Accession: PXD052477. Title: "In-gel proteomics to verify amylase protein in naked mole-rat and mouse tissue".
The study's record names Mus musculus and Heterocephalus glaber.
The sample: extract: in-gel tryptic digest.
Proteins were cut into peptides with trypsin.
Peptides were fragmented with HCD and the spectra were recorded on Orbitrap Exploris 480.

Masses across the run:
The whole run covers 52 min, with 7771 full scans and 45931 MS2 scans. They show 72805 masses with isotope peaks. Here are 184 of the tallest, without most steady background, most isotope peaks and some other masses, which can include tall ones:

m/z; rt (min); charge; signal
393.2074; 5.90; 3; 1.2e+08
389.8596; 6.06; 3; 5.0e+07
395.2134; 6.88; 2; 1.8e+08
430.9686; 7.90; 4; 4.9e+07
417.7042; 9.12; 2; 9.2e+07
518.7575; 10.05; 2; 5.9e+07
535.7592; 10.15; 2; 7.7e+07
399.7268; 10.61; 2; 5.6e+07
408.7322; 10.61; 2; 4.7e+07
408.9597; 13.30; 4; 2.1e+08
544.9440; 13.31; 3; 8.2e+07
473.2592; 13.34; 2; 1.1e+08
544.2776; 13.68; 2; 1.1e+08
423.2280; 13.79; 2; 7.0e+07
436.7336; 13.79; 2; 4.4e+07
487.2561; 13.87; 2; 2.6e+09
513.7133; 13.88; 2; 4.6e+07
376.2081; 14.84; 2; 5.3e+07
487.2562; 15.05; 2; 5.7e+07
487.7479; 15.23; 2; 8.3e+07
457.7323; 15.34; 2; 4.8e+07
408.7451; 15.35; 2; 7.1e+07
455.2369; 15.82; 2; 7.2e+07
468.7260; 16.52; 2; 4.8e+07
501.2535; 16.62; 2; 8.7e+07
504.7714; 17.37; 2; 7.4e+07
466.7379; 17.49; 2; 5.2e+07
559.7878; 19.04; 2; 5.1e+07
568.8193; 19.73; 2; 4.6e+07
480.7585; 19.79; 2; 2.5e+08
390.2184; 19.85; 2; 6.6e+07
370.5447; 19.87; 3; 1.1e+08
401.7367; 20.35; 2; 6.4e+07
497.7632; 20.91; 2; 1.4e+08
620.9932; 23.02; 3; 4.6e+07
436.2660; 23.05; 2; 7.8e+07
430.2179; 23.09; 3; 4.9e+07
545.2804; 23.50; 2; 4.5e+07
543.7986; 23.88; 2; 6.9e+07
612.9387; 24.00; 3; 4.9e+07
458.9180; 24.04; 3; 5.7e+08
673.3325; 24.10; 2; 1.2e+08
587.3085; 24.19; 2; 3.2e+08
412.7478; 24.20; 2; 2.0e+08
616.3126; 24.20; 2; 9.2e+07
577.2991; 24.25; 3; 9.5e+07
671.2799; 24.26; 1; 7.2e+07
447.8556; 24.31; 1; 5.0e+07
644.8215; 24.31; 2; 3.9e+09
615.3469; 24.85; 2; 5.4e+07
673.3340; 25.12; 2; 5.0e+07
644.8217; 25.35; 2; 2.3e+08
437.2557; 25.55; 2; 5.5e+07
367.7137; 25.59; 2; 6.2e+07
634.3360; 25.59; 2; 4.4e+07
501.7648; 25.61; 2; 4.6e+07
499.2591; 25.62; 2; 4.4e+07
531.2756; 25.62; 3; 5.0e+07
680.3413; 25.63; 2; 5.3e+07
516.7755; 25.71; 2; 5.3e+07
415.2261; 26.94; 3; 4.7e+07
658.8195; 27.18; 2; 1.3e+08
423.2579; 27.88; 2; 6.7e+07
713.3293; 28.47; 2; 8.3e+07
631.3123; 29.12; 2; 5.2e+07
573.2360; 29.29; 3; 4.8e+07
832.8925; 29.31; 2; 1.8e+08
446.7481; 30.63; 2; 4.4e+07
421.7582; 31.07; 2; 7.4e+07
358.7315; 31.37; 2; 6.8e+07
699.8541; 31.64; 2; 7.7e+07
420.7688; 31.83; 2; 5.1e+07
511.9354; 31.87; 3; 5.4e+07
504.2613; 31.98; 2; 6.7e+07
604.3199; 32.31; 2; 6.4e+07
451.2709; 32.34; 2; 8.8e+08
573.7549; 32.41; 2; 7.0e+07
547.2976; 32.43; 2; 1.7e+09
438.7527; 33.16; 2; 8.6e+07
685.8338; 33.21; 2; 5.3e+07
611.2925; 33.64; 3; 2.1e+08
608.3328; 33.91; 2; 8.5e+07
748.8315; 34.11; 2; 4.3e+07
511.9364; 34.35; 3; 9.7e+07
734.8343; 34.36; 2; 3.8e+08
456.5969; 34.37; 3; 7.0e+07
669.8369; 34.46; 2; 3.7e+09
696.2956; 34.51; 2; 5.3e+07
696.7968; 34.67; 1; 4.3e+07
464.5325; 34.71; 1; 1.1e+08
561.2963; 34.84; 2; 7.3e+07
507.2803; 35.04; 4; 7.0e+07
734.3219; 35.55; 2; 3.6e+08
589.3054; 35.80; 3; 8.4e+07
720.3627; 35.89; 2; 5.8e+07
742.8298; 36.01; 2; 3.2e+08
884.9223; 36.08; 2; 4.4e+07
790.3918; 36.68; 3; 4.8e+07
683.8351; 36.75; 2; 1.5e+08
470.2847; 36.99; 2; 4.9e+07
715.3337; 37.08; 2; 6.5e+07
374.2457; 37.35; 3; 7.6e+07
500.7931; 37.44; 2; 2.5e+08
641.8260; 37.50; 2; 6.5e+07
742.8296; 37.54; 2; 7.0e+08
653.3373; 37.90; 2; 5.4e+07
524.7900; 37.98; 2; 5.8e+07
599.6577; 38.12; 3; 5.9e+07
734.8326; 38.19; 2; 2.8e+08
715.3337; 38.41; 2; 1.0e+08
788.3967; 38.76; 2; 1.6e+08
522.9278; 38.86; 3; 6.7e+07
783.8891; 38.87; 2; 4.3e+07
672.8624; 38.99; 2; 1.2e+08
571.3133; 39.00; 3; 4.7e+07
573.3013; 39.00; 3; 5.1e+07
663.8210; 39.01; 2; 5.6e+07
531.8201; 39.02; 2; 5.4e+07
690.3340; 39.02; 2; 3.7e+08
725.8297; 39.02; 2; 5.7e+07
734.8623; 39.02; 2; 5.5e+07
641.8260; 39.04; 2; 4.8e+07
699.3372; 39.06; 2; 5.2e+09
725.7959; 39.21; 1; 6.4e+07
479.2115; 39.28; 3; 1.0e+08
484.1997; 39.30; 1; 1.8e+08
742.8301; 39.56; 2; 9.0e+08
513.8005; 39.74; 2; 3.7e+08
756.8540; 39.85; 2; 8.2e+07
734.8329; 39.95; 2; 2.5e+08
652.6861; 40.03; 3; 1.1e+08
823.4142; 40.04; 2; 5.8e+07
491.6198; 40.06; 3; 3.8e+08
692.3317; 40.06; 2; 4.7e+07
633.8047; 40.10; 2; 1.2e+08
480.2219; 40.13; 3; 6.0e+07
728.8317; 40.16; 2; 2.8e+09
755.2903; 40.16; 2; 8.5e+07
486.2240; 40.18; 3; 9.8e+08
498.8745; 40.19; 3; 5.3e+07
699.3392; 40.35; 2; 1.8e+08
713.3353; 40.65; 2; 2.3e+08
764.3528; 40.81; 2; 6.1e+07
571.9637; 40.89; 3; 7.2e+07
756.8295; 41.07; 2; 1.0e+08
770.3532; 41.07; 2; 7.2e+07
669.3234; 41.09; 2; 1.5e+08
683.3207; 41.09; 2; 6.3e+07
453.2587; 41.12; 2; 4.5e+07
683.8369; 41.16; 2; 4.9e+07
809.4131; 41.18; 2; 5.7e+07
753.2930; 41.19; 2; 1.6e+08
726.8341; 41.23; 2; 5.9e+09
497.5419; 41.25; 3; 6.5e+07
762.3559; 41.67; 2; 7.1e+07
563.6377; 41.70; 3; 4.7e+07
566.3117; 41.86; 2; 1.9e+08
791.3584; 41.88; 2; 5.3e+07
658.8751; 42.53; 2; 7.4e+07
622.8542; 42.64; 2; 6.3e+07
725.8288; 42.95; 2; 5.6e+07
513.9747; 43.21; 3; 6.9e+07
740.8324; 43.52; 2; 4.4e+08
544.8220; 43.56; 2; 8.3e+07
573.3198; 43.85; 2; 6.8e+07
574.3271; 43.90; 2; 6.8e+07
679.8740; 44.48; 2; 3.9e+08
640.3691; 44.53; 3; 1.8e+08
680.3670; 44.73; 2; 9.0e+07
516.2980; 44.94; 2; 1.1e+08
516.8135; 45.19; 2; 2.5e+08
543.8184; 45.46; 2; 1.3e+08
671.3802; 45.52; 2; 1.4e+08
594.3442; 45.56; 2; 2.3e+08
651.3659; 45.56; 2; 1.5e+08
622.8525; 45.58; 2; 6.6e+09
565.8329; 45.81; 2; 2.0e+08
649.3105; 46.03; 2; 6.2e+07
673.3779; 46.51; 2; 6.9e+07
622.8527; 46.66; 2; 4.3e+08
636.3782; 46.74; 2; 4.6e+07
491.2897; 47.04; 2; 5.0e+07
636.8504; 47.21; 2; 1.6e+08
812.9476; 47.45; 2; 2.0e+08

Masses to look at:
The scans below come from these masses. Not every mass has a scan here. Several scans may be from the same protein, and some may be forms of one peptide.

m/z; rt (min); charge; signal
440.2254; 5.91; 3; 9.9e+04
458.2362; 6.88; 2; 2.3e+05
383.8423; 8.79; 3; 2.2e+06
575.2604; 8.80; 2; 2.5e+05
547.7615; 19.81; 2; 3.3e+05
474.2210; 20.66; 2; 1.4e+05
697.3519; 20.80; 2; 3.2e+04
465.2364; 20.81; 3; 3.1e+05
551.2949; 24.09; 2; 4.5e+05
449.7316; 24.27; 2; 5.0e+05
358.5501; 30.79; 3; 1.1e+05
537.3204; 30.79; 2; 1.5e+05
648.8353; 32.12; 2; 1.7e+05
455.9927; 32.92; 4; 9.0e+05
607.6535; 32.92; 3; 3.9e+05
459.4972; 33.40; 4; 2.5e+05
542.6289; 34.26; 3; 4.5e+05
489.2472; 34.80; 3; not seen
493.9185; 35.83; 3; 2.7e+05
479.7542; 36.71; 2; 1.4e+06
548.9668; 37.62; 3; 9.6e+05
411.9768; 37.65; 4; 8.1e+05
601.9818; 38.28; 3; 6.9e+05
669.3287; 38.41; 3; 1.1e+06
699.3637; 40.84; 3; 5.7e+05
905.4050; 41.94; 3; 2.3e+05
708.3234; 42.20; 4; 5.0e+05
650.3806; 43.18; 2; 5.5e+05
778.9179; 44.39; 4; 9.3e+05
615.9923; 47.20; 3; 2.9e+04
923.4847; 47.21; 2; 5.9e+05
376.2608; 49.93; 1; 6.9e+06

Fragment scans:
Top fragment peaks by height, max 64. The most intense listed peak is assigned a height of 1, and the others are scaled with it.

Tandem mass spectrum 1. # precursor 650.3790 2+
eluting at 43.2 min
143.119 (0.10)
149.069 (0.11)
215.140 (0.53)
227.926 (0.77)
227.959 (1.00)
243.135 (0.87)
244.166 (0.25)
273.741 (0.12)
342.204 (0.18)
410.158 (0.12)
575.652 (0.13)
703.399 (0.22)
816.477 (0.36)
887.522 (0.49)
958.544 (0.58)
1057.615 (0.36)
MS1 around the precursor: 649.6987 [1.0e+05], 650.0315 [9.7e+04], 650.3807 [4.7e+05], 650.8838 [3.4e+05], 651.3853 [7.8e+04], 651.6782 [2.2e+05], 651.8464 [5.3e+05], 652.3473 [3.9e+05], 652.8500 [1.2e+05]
Interpretation: LEVAALQESIVK
Confidence: 90%
Fragment ions: a2+ 215.140 | b2+ 243.135 | b3+ 342.204 | y6+ 703.399 | y7+ 816.477 | y8+ 887.522 | y9+ 958.544 | y10+ 1057.615

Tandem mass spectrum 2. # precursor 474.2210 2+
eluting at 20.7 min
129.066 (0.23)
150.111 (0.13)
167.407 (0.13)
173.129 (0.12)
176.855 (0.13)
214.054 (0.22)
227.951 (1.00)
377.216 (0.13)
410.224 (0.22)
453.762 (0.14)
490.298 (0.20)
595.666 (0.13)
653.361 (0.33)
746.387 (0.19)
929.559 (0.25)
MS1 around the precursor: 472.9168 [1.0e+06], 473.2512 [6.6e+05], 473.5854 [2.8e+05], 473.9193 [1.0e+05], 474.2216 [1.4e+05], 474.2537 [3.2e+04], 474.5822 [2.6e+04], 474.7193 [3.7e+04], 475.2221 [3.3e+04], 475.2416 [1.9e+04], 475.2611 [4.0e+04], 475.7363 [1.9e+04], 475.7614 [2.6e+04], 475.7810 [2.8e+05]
Interpretation: M[Oxidation]M[Oxidation]YLTTR
Confidence: 99%
Fragment ions: y3+ 377.216 | y4+ 490.298 | y5+ 653.361

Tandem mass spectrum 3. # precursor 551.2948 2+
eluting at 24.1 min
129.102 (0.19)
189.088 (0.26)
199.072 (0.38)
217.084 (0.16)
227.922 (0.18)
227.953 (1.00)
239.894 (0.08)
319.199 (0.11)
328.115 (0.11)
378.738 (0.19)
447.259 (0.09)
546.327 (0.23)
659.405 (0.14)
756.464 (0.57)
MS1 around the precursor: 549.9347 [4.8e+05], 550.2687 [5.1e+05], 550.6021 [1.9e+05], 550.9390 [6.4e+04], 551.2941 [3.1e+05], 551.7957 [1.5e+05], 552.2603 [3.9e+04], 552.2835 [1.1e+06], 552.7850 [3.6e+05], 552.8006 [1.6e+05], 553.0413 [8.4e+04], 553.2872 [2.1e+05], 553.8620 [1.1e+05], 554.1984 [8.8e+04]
Interpretation: DTEPLVQTAK
Confidence: 99%
Fragment ions: y1-H2O+ 129.102 | a2+ 189.088 | b2-H2O+ 199.072 | b2+ 217.084 | y3+ 319.199 | b3-H2O+ 328.115 | y7++ 378.738 | y4+ 447.259 | y5+ 546.327 | y6+ 659.405 | y7+ 756.464

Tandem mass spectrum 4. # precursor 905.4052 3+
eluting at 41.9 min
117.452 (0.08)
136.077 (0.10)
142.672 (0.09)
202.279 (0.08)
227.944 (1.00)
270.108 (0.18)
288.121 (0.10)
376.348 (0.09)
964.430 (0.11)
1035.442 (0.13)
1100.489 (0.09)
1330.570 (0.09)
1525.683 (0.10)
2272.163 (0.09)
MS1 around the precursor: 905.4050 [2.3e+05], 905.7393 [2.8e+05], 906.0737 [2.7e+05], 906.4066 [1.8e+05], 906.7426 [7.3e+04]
Interpretation: ASEIGYEDPINPTYEATNTM[Oxidation]YYR
Confidence: 60%
Fragment ions: immonium Y 136.077 | b3-H2O+ 270.108 | b3+ 288.121 | y7+ 964.430 | y8+ 1035.442 | y12+ 1525.683

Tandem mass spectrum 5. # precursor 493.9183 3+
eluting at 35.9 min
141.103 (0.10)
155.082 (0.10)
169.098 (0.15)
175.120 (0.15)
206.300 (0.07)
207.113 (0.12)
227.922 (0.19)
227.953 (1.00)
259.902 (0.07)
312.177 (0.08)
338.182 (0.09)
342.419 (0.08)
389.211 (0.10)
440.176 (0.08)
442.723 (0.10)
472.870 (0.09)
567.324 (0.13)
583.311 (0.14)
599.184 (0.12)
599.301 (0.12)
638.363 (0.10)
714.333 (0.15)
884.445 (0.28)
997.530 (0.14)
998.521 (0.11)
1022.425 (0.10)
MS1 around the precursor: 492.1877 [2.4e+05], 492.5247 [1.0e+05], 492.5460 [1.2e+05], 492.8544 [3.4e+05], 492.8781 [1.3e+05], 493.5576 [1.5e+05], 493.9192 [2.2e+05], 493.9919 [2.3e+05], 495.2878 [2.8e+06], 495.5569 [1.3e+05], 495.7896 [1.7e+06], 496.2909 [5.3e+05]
Interpretation: EANPALGIDC[Propionamide]LHR
Confidence: 75%
Fragment ions: y1+ 175.120 | y2+ 312.177 | y10+++ 389.211 | y7++ 442.723 | y10++ 583.311 | y4+ 599.301 | y5+ 714.333 | y7+ 884.445 | y8+ 997.530

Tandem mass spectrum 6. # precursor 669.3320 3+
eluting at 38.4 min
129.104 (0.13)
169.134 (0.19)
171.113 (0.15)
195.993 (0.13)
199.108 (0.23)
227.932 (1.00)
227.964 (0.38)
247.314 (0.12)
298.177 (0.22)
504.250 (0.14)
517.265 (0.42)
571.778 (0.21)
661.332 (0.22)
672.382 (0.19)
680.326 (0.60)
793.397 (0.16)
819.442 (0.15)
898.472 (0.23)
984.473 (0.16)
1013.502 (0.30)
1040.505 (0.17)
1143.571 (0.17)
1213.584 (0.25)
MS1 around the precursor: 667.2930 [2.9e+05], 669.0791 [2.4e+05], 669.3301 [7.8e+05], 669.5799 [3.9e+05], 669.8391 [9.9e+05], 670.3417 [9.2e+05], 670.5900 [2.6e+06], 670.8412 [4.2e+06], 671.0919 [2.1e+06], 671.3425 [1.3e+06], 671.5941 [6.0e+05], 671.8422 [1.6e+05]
Interpretation: AFLRPSPEDEAIYGPDTK
Confidence: 90%
Fragment ions: y1-H2O+ 129.104 | y5+ 517.265 | b10++ 571.778 | b6+ 672.382 | y6+ 680.326 | y7+ 793.397 | b8+ 898.472 | b9+ 1013.502 | b11+ 1213.584

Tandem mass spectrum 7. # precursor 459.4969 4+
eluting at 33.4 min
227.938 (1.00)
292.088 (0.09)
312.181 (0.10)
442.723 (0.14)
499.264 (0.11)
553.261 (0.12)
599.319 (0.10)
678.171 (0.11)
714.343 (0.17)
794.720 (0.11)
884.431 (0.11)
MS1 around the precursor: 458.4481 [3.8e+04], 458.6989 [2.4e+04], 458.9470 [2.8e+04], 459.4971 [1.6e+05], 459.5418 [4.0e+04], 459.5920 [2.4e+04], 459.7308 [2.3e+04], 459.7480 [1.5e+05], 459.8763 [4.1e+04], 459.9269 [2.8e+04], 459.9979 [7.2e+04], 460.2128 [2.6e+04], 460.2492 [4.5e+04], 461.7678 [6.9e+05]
Interpretation: QVKEANPALGIDC[Propionamide]LHR
Confidence: 40%
Fragment ions: y2+ 312.181 | y7++ 442.723 | y8++ 499.264 | y4+ 599.319 | y5+ 714.343 | y7+ 884.431

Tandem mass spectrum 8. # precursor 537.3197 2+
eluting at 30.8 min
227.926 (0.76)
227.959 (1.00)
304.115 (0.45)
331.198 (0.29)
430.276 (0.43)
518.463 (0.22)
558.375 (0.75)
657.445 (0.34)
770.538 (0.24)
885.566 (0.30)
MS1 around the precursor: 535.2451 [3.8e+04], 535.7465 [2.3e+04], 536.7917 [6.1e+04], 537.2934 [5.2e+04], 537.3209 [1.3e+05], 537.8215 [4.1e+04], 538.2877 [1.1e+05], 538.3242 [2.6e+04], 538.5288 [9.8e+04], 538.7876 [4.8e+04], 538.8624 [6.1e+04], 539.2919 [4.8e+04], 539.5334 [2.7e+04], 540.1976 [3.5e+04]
Interpretation: STDIVKAIAR
Confidence: 99%
Fragment ions: b3+ 304.115 | y4+ 430.276 | y5+ 558.375 | y6+ 657.445 | y7+ 770.538 | y8+ 885.566

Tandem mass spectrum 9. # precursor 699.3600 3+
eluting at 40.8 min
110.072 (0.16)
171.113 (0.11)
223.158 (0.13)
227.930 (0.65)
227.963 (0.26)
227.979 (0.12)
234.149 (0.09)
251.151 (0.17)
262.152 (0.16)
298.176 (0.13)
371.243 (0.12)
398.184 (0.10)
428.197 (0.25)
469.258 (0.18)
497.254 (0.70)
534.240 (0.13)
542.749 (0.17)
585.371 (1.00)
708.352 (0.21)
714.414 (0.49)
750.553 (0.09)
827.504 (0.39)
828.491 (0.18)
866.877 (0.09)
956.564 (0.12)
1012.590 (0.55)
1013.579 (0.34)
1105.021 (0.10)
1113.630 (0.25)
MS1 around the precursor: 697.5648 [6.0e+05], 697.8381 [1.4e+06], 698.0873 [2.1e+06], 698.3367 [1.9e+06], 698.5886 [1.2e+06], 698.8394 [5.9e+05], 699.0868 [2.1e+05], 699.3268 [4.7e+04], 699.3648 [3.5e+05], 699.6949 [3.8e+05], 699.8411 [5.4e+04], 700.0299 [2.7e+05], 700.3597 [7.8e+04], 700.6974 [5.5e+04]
Interpretation: HLM[Oxidation]VPNM[Oxidation]QTGQLEPLLSR
Confidence: 99%
Fragment ions: immonium H 110.072 | a2+ 223.158 | b2+ 251.151 | y2+ 262.152 | b3+ 398.184 | b7++ 428.197 | a4+ 469.258 | b4+ 497.254 | b9-NH3++ 534.240 | b9++ 542.749 | y5+ 585.371 | b6+ 708.352 | y6+ 714.414 | y7+ 827.504 | y9+ 1012.590 | y10+ 1113.630

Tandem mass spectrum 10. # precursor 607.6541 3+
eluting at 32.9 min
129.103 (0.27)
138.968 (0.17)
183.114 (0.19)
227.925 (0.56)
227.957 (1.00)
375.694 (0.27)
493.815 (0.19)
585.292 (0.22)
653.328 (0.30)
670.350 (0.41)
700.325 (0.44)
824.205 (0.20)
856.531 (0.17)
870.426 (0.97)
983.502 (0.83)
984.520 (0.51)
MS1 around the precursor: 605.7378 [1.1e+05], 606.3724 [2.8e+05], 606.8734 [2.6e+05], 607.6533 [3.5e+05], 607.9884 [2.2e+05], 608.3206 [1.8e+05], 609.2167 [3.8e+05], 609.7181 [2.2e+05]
Interpretation: QVKEANPALGIDC[Carbamidomethyl]LHR
Confidence: 90%
Fragment ions: b7-NH3++ 375.694 | y4+ 585.292 | b6-NH3+ 653.328 | b6+ 670.350 | y5+ 700.325 | y7+ 870.426 | y8+ 983.502

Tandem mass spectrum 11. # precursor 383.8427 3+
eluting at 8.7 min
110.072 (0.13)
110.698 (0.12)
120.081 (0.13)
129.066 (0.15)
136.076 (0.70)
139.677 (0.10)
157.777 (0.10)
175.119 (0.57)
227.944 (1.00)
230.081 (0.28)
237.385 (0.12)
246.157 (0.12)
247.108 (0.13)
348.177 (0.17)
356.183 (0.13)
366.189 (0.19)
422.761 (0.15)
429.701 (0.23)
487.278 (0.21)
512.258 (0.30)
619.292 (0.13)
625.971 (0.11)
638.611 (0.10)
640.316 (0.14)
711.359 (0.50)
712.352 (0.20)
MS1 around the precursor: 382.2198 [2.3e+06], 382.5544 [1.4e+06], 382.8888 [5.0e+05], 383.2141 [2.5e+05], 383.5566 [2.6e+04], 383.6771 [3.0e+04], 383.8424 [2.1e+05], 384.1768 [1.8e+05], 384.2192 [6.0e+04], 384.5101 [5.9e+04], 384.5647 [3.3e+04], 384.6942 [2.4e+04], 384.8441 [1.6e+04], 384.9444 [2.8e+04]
Interpretation: GAYM[Oxidation]AQEHAR
Confidence: 99%
Fragment ions: immonium H 110.072 | b2+ 129.066 | immonium Y 136.076 | y1+ 175.119 | y2+ 246.157 | y6++ 356.183 | y3-NH3+ 366.189 | y7++ 429.701 | y4+ 512.258 | y5+ 640.316 | y6+ 711.359

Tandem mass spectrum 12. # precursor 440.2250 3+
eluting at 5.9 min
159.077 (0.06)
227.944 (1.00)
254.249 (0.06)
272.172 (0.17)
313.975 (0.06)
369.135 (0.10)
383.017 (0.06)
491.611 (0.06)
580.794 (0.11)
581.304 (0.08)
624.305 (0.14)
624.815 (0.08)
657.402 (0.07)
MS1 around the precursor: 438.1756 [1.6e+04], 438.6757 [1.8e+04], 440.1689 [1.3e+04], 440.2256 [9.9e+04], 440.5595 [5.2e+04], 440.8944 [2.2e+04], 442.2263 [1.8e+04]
Interpretation: ASGDTETKKEPR
Confidence: 90%
Fragment ions: b2+ 159.077 | y2+ 272.172 | y10++ 580.794 | y11++ 624.305 | y5+ 657.402

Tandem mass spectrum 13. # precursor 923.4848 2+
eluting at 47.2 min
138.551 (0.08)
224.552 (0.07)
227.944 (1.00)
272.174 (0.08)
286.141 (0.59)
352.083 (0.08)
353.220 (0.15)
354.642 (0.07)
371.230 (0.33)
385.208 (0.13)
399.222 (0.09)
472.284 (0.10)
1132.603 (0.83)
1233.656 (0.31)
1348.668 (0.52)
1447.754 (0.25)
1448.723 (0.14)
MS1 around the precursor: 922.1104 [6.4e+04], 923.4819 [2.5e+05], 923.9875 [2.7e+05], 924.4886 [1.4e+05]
Interpretation: LDGLVDTPTGYIESLPR
Confidence: 90%
Fragment ions: y2+ 272.174 | b3+ 286.141 | a4+ 371.230 | int. DGLV 385.208 | b4+ 399.222 | y4+ 472.284 | y10+ 1132.603 | y11+ 1233.656 | y12+ 1348.668 | y13+ 1447.754

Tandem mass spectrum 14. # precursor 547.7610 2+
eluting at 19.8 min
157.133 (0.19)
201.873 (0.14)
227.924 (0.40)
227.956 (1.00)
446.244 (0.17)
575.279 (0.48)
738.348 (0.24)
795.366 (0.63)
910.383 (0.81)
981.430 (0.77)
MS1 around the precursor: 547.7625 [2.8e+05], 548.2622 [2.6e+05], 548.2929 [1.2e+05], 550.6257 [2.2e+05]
Interpretation: IADGYEQ[Deamidated]AAR
Confidence: 95%
Fragment ions: a2+ 157.133 | y4+ 446.244 | y5+ 575.279 | y6+ 738.348 | y7+ 795.366 | y8+ 910.383 | y9+ 981.430

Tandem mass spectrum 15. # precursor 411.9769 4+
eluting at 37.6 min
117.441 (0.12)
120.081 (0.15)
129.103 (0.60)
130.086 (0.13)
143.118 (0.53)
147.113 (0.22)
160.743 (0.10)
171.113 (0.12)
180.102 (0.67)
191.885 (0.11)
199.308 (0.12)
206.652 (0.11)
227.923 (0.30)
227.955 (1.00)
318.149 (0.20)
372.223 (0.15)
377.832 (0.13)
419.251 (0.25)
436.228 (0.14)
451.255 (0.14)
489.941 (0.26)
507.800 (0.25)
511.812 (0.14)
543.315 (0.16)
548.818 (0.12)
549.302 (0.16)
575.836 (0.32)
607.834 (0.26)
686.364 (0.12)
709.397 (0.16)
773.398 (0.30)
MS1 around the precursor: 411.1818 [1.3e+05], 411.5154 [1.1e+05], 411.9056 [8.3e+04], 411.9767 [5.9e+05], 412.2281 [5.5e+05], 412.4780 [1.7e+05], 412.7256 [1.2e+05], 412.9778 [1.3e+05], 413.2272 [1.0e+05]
Interpretation: LM[Oxidation]GLEALKSHIM[Oxidation]AAK
Confidence: 98%
Fragment ions: y1-H2O+ 129.103 | y1-NH3+ 130.086 | y1+ 147.113 | b3+ 318.149 | y4-CH4SO+ 372.223 | y8-CH4SO++ 419.251 | y4+ 436.228 | y8++ 451.255 | y9++ 507.800 | y10++ 543.315 | y5+ 549.302 | y11-CH4SO++ 575.836 | y11++ 607.834 | y6+ 686.364 | y7-CH4SO+ 709.397 | y7+ 773.398

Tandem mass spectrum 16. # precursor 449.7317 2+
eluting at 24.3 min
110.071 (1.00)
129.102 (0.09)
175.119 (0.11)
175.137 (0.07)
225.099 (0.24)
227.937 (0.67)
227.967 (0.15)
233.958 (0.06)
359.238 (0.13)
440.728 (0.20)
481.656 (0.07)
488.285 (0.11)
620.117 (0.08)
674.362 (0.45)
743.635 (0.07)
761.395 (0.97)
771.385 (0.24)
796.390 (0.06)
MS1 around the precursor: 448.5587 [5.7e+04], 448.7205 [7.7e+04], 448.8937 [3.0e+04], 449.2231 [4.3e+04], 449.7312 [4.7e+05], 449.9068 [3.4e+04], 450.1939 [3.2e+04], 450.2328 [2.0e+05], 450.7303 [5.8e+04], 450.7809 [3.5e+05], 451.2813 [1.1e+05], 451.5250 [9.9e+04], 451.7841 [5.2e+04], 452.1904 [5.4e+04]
Interpretation: HSWELAR
Confidence: 90%
Fragment ions: immonium H 110.071 | y1+ 175.119 | b2+ 225.099 | y3+ 359.238 | parent-H2O++ 440.728 | y4+ 488.285 | y5+ 674.362 | y6+ 761.395

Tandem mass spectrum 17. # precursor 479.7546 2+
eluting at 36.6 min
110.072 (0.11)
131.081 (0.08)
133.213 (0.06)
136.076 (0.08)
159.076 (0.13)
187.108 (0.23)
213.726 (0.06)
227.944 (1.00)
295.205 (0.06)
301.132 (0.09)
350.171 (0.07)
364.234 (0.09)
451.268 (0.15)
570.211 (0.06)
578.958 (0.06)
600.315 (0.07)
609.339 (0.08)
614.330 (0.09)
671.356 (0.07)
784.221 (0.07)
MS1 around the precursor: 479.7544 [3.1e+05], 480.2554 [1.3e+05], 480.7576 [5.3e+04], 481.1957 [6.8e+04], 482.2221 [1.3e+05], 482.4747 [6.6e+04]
Interpretation: TGSLLHYPA
Confidence: 99%
Fragment ions: immonium H 110.072 | a2+ 131.081 | immonium Y 136.076 | b2+ 159.076 | y2+ 187.108 | y3+ 350.171 | int. LLH 364.234 | int. SLLH 451.268 | y5+ 600.315 | b6+ 609.339

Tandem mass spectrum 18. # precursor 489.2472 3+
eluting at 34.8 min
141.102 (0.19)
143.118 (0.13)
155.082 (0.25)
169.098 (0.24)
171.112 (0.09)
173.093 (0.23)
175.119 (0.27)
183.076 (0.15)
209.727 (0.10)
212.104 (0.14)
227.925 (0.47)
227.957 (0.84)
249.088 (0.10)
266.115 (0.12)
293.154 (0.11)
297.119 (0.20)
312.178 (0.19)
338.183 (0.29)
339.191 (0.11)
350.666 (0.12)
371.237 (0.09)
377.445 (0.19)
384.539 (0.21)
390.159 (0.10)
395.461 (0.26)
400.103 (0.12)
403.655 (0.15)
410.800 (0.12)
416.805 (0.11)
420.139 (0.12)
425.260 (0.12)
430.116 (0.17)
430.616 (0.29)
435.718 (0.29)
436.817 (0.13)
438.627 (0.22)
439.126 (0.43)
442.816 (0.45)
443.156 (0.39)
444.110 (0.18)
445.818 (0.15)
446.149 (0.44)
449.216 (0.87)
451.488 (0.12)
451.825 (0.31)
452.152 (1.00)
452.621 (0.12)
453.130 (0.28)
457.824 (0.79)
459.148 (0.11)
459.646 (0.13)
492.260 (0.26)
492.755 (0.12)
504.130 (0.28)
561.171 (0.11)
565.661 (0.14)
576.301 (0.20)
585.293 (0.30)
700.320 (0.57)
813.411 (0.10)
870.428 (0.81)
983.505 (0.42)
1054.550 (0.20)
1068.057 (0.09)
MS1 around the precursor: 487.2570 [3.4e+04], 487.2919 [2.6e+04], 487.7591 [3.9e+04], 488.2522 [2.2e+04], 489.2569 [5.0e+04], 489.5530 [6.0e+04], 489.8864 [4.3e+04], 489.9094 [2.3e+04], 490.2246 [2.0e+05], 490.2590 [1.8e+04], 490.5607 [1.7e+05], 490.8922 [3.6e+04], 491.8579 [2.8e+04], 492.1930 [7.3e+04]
Against scan 10, this peptide measures about 355.22 Da lighter. Shared peaks include that scan's y4+, y5+, y7+ and y8+.
Interpretation: EANPALGIDC[Carbamidomethyl]LHR
Confidence: 99%
Fragment ions: a2+ 173.093 | y1+ 175.119 | b2-H2O+ 183.076 | y4++ 293.154 | b3-H2O+ 297.119 | y2+ 312.178 | y5++ 350.666 | y10+++ 384.539 | y3+ 425.260 | y7++ 435.718 | y8++ 492.260 | y10++ 576.301 | y4+ 585.293 | y5+ 700.320 | y6+ 813.411 | y7+ 870.428 | y8+ 983.505 | y9+ 1054.550

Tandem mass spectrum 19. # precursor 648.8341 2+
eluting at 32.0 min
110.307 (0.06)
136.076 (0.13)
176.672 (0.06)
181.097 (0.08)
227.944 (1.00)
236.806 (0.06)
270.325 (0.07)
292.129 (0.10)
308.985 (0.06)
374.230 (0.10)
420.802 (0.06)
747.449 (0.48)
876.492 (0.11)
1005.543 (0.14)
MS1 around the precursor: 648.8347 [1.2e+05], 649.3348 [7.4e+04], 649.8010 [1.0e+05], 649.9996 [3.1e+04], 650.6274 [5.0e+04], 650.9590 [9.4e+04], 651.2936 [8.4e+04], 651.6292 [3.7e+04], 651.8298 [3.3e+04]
Interpretation: YQEEPPAPLPR
Confidence: 90%
Fragment ions: immonium Y 136.076 | b2+ 292.129 | y7++ 374.230 | y7+ 747.449 | y8+ 876.492 | y9+ 1005.543

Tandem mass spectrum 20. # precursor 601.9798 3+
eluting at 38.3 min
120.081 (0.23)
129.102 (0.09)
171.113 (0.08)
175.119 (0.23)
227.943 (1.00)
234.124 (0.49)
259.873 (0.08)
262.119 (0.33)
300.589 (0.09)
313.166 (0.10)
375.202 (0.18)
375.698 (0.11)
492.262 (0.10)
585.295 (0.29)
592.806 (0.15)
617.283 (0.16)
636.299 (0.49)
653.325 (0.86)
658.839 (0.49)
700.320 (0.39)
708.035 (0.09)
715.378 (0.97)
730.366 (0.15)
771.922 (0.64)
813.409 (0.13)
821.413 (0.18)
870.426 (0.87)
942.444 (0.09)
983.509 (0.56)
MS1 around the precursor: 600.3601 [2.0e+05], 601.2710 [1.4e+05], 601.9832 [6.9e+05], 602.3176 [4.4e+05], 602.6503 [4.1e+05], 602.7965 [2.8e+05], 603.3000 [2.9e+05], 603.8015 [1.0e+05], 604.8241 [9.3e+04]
Relative to scan 10, this peptide measures about 17.02 Da lighter. Recurring here: that scan's y4+, y5+, y7+ and y8+. Shifted by that mass: scan 10's b6+ to 653.325.
Interpretation: [Gln->pyro-Glu]-QVKEANPALGIDC[Carbamidomethyl]LHR
Confidence: 99%
Fragment ions: int. LG 171.113 | y1+ 175.119 | b7++ 375.698 | y8++ 492.262 | y4+ 585.295 | b6-NH3+ 636.299 | b6+ 653.325 | y5+ 700.320 | y6+ 813.409 | b8+ 821.413 | y7+ 870.426 | y8+ 983.509

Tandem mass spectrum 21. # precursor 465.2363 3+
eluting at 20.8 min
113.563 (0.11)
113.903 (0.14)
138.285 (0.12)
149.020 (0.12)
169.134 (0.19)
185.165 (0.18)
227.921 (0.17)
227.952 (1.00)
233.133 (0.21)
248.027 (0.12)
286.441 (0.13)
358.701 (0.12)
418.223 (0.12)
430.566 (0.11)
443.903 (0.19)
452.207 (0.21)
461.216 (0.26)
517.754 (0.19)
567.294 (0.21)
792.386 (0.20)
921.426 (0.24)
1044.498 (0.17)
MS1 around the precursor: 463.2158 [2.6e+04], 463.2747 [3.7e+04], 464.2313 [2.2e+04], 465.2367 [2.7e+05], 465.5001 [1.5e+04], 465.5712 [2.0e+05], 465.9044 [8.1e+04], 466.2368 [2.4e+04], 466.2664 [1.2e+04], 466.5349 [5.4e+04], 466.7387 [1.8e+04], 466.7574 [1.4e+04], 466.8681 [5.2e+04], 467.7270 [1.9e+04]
Interpretation: M[Oxidation]LVIEQC[Carbamidomethyl]KNSR
Confidence: 90%
Fragment ions: a2+ 233.133 | parent-CH4SO+++ 443.903 | y7-H2O++ 452.207 | y7++ 461.216 | y8++ 517.754 | y9++ 567.294 | y6+ 792.386 | y7+ 921.426

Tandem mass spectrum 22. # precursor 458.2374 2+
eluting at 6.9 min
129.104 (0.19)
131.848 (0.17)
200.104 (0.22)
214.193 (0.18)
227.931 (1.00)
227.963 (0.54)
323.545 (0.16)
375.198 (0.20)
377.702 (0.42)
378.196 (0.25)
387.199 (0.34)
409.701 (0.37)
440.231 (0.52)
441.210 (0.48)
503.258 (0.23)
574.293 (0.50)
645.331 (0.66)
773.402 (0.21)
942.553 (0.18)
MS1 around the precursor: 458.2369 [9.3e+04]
Interpretation: AAQAAQEAR
Confidence: 99%
Fragment ions: y3+ 375.198 | y7-H2O++ 378.196 | y7++ 387.199 | y4+ 503.258 | y5+ 574.293 | y6+ 645.331

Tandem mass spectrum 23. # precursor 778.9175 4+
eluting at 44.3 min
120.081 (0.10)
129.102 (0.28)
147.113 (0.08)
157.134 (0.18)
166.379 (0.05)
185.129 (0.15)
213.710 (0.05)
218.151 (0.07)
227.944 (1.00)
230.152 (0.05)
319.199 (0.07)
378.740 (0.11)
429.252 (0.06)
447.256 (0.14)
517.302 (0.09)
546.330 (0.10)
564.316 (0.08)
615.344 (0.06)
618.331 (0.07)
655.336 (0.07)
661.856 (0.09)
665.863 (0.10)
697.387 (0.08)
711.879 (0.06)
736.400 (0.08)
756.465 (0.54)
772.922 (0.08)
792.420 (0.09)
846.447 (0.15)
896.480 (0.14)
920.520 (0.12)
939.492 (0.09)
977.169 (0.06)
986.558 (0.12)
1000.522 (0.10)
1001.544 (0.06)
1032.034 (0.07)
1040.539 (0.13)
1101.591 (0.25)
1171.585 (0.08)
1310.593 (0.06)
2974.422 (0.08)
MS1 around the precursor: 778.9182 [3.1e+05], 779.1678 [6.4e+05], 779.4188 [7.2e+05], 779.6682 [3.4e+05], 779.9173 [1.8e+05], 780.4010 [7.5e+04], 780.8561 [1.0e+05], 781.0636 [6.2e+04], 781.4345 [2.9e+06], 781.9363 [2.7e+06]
Compared with scan 3, the neutral mass is about 2011.07 Da heavier. The peaks in common include scan 3's y3+, y4+, y5+, y7+ and y7++.
Interpretation: IAIEHLDKISDSVFVDTKDTEPLVQTAK
Confidence: 99%
Fragment ions: immonium F 120.081 | y1-H2O+ 129.102 | y1+ 147.113 | a2+ 157.134 | b2+ 185.129 | y2+ 218.151 | int. TK 230.152 | y3+ 319.199 | y7++ 378.740 | y4-H2O+ 429.252 | y4+ 447.256 | b9++ 517.302 | y5+ 546.330 | b5+ 564.316 | y11++ 615.344 | b11++ 618.331 | b12++ 661.856 | y12++ 665.863 | y7+ 756.465 | y14++ 772.922 | b7+ 792.420 | y15++ 846.447 | b8+ 920.520 | y17++ 939.492 | y9+ 986.558 | y27+++ 1000.522 | y19++ 1040.539 | y10+ 1101.591

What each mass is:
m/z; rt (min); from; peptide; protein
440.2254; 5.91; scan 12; ASGDTETKKEPR; Tjp2
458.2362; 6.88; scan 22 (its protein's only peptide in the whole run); AAQAAQEAR; Plvap (rests on one peptide)
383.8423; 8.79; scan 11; GAYM[Oxidation]AQEHAR; Proline dehydrogenase (A0AAX6P4I4)
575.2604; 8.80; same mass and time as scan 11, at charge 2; GAYM[Oxidation]AQEHAR; Proline dehydrogenase (A0AAX6P4I4)
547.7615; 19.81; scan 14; IADGYEQ[Deamidated]AAR; CCT5
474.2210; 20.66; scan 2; M[Oxidation]M[Oxidation]YLTTR; Pals2
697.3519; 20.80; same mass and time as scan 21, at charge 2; M[Oxidation]LVIEQC[Carbamidomethyl]KNSR; CCT5
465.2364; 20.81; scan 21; M[Oxidation]LVIEQC[Carbamidomethyl]KNSR; CCT5
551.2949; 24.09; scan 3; DTEPLVQTAK; CCT5
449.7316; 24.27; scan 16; HSWELAR; Proline dehydrogenase (A0AAX6P4I4)
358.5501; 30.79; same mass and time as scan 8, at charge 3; STDIVKAIAR; Ndufv1
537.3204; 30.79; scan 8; STDIVKAIAR; Ndufv1
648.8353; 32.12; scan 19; YQEEPPAPLPR; Tjp2
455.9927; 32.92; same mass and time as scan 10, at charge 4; QVKEANPALGIDC[Carbamidomethyl]LHR; CCT5
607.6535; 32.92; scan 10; QVKEANPALGIDC[Carbamidomethyl]LHR; CCT5
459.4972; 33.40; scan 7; QVKEANPALGIDC[Propionamide]LHR (only a guess); CCT5, if the peptide is right
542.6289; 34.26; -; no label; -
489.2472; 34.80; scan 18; EANPALGIDC[Carbamidomethyl]LHR; CCT5
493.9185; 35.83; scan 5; EANPALGIDC[Propionamide]LHR (uncertain); CCT5, if the peptide is right
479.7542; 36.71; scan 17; TGSLLHYPA; Proline dehydrogenase (A0AAX6P4I4)
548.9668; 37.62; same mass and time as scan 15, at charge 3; LM[Oxidation]GLEALKSHIM[Oxidation]AAK; CCT5
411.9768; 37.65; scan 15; LM[Oxidation]GLEALKSHIM[Oxidation]AAK; CCT5
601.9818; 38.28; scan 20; [Gln->pyro-Glu]-QVKEANPALGIDC[Carbamidomethyl]LHR; CCT5
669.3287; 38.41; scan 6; AFLRPSPEDEAIYGPDTK; Tjp2
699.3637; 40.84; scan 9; HLM[Oxidation]VPNM[Oxidation]QTGQLEPLLSR; Proline dehydrogenase (A0AAX6P4I4)
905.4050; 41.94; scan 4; ASEIGYEDPINPTYEATNTM[Oxidation]YYR (uncertain); Proline dehydrogenase (A0AAX6P4I4), if the peptide is right
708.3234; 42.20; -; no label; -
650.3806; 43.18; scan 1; LEVAALQESIVK; Proline dehydrogenase (A0AAX6P4I4)
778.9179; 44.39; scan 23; IAIEHLDKISDSVFVDTKDTEPLVQTAK; CCT5
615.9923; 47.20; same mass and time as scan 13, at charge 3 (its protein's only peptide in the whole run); LDGLVDTPTGYIESLPR; Nap1l1 (rests on one peptide)
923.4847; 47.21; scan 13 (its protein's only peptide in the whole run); LDGLVDTPTGYIESLPR; Nap1l1 (rests on one peptide)
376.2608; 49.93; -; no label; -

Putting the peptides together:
- Scans 1, 9, 11, 16 and 17: 5 peptides of Proline dehydrogenase (LOC101699174, A0AAX6P4I4, Heterocephalus glaber). These scans cover residues 84-90, 295-306, 348-365, 462-471 and 610-618 of its 618 residues. Scan 4 may belong here too.
- Scans 3, 10, 14, 15, 18, 20, 21 and 23: 7 peptides of T-complex protein 1 subunit epsilon (CCT5, A0A0P6J291, Heterocephalus glaber). These scans cover residues 28-42, 133-170, 371-381 and 481-496 of its 541 residues. Scans 5 and 7 may belong here too.
- Scans 6, 12 and 19: 3 peptides of Tight junction protein 2 (Tjp2, A0AAX6SK31, Heterocephalus glaber). These scans cover residues 453-475 and 480-497 of its 1176 residues.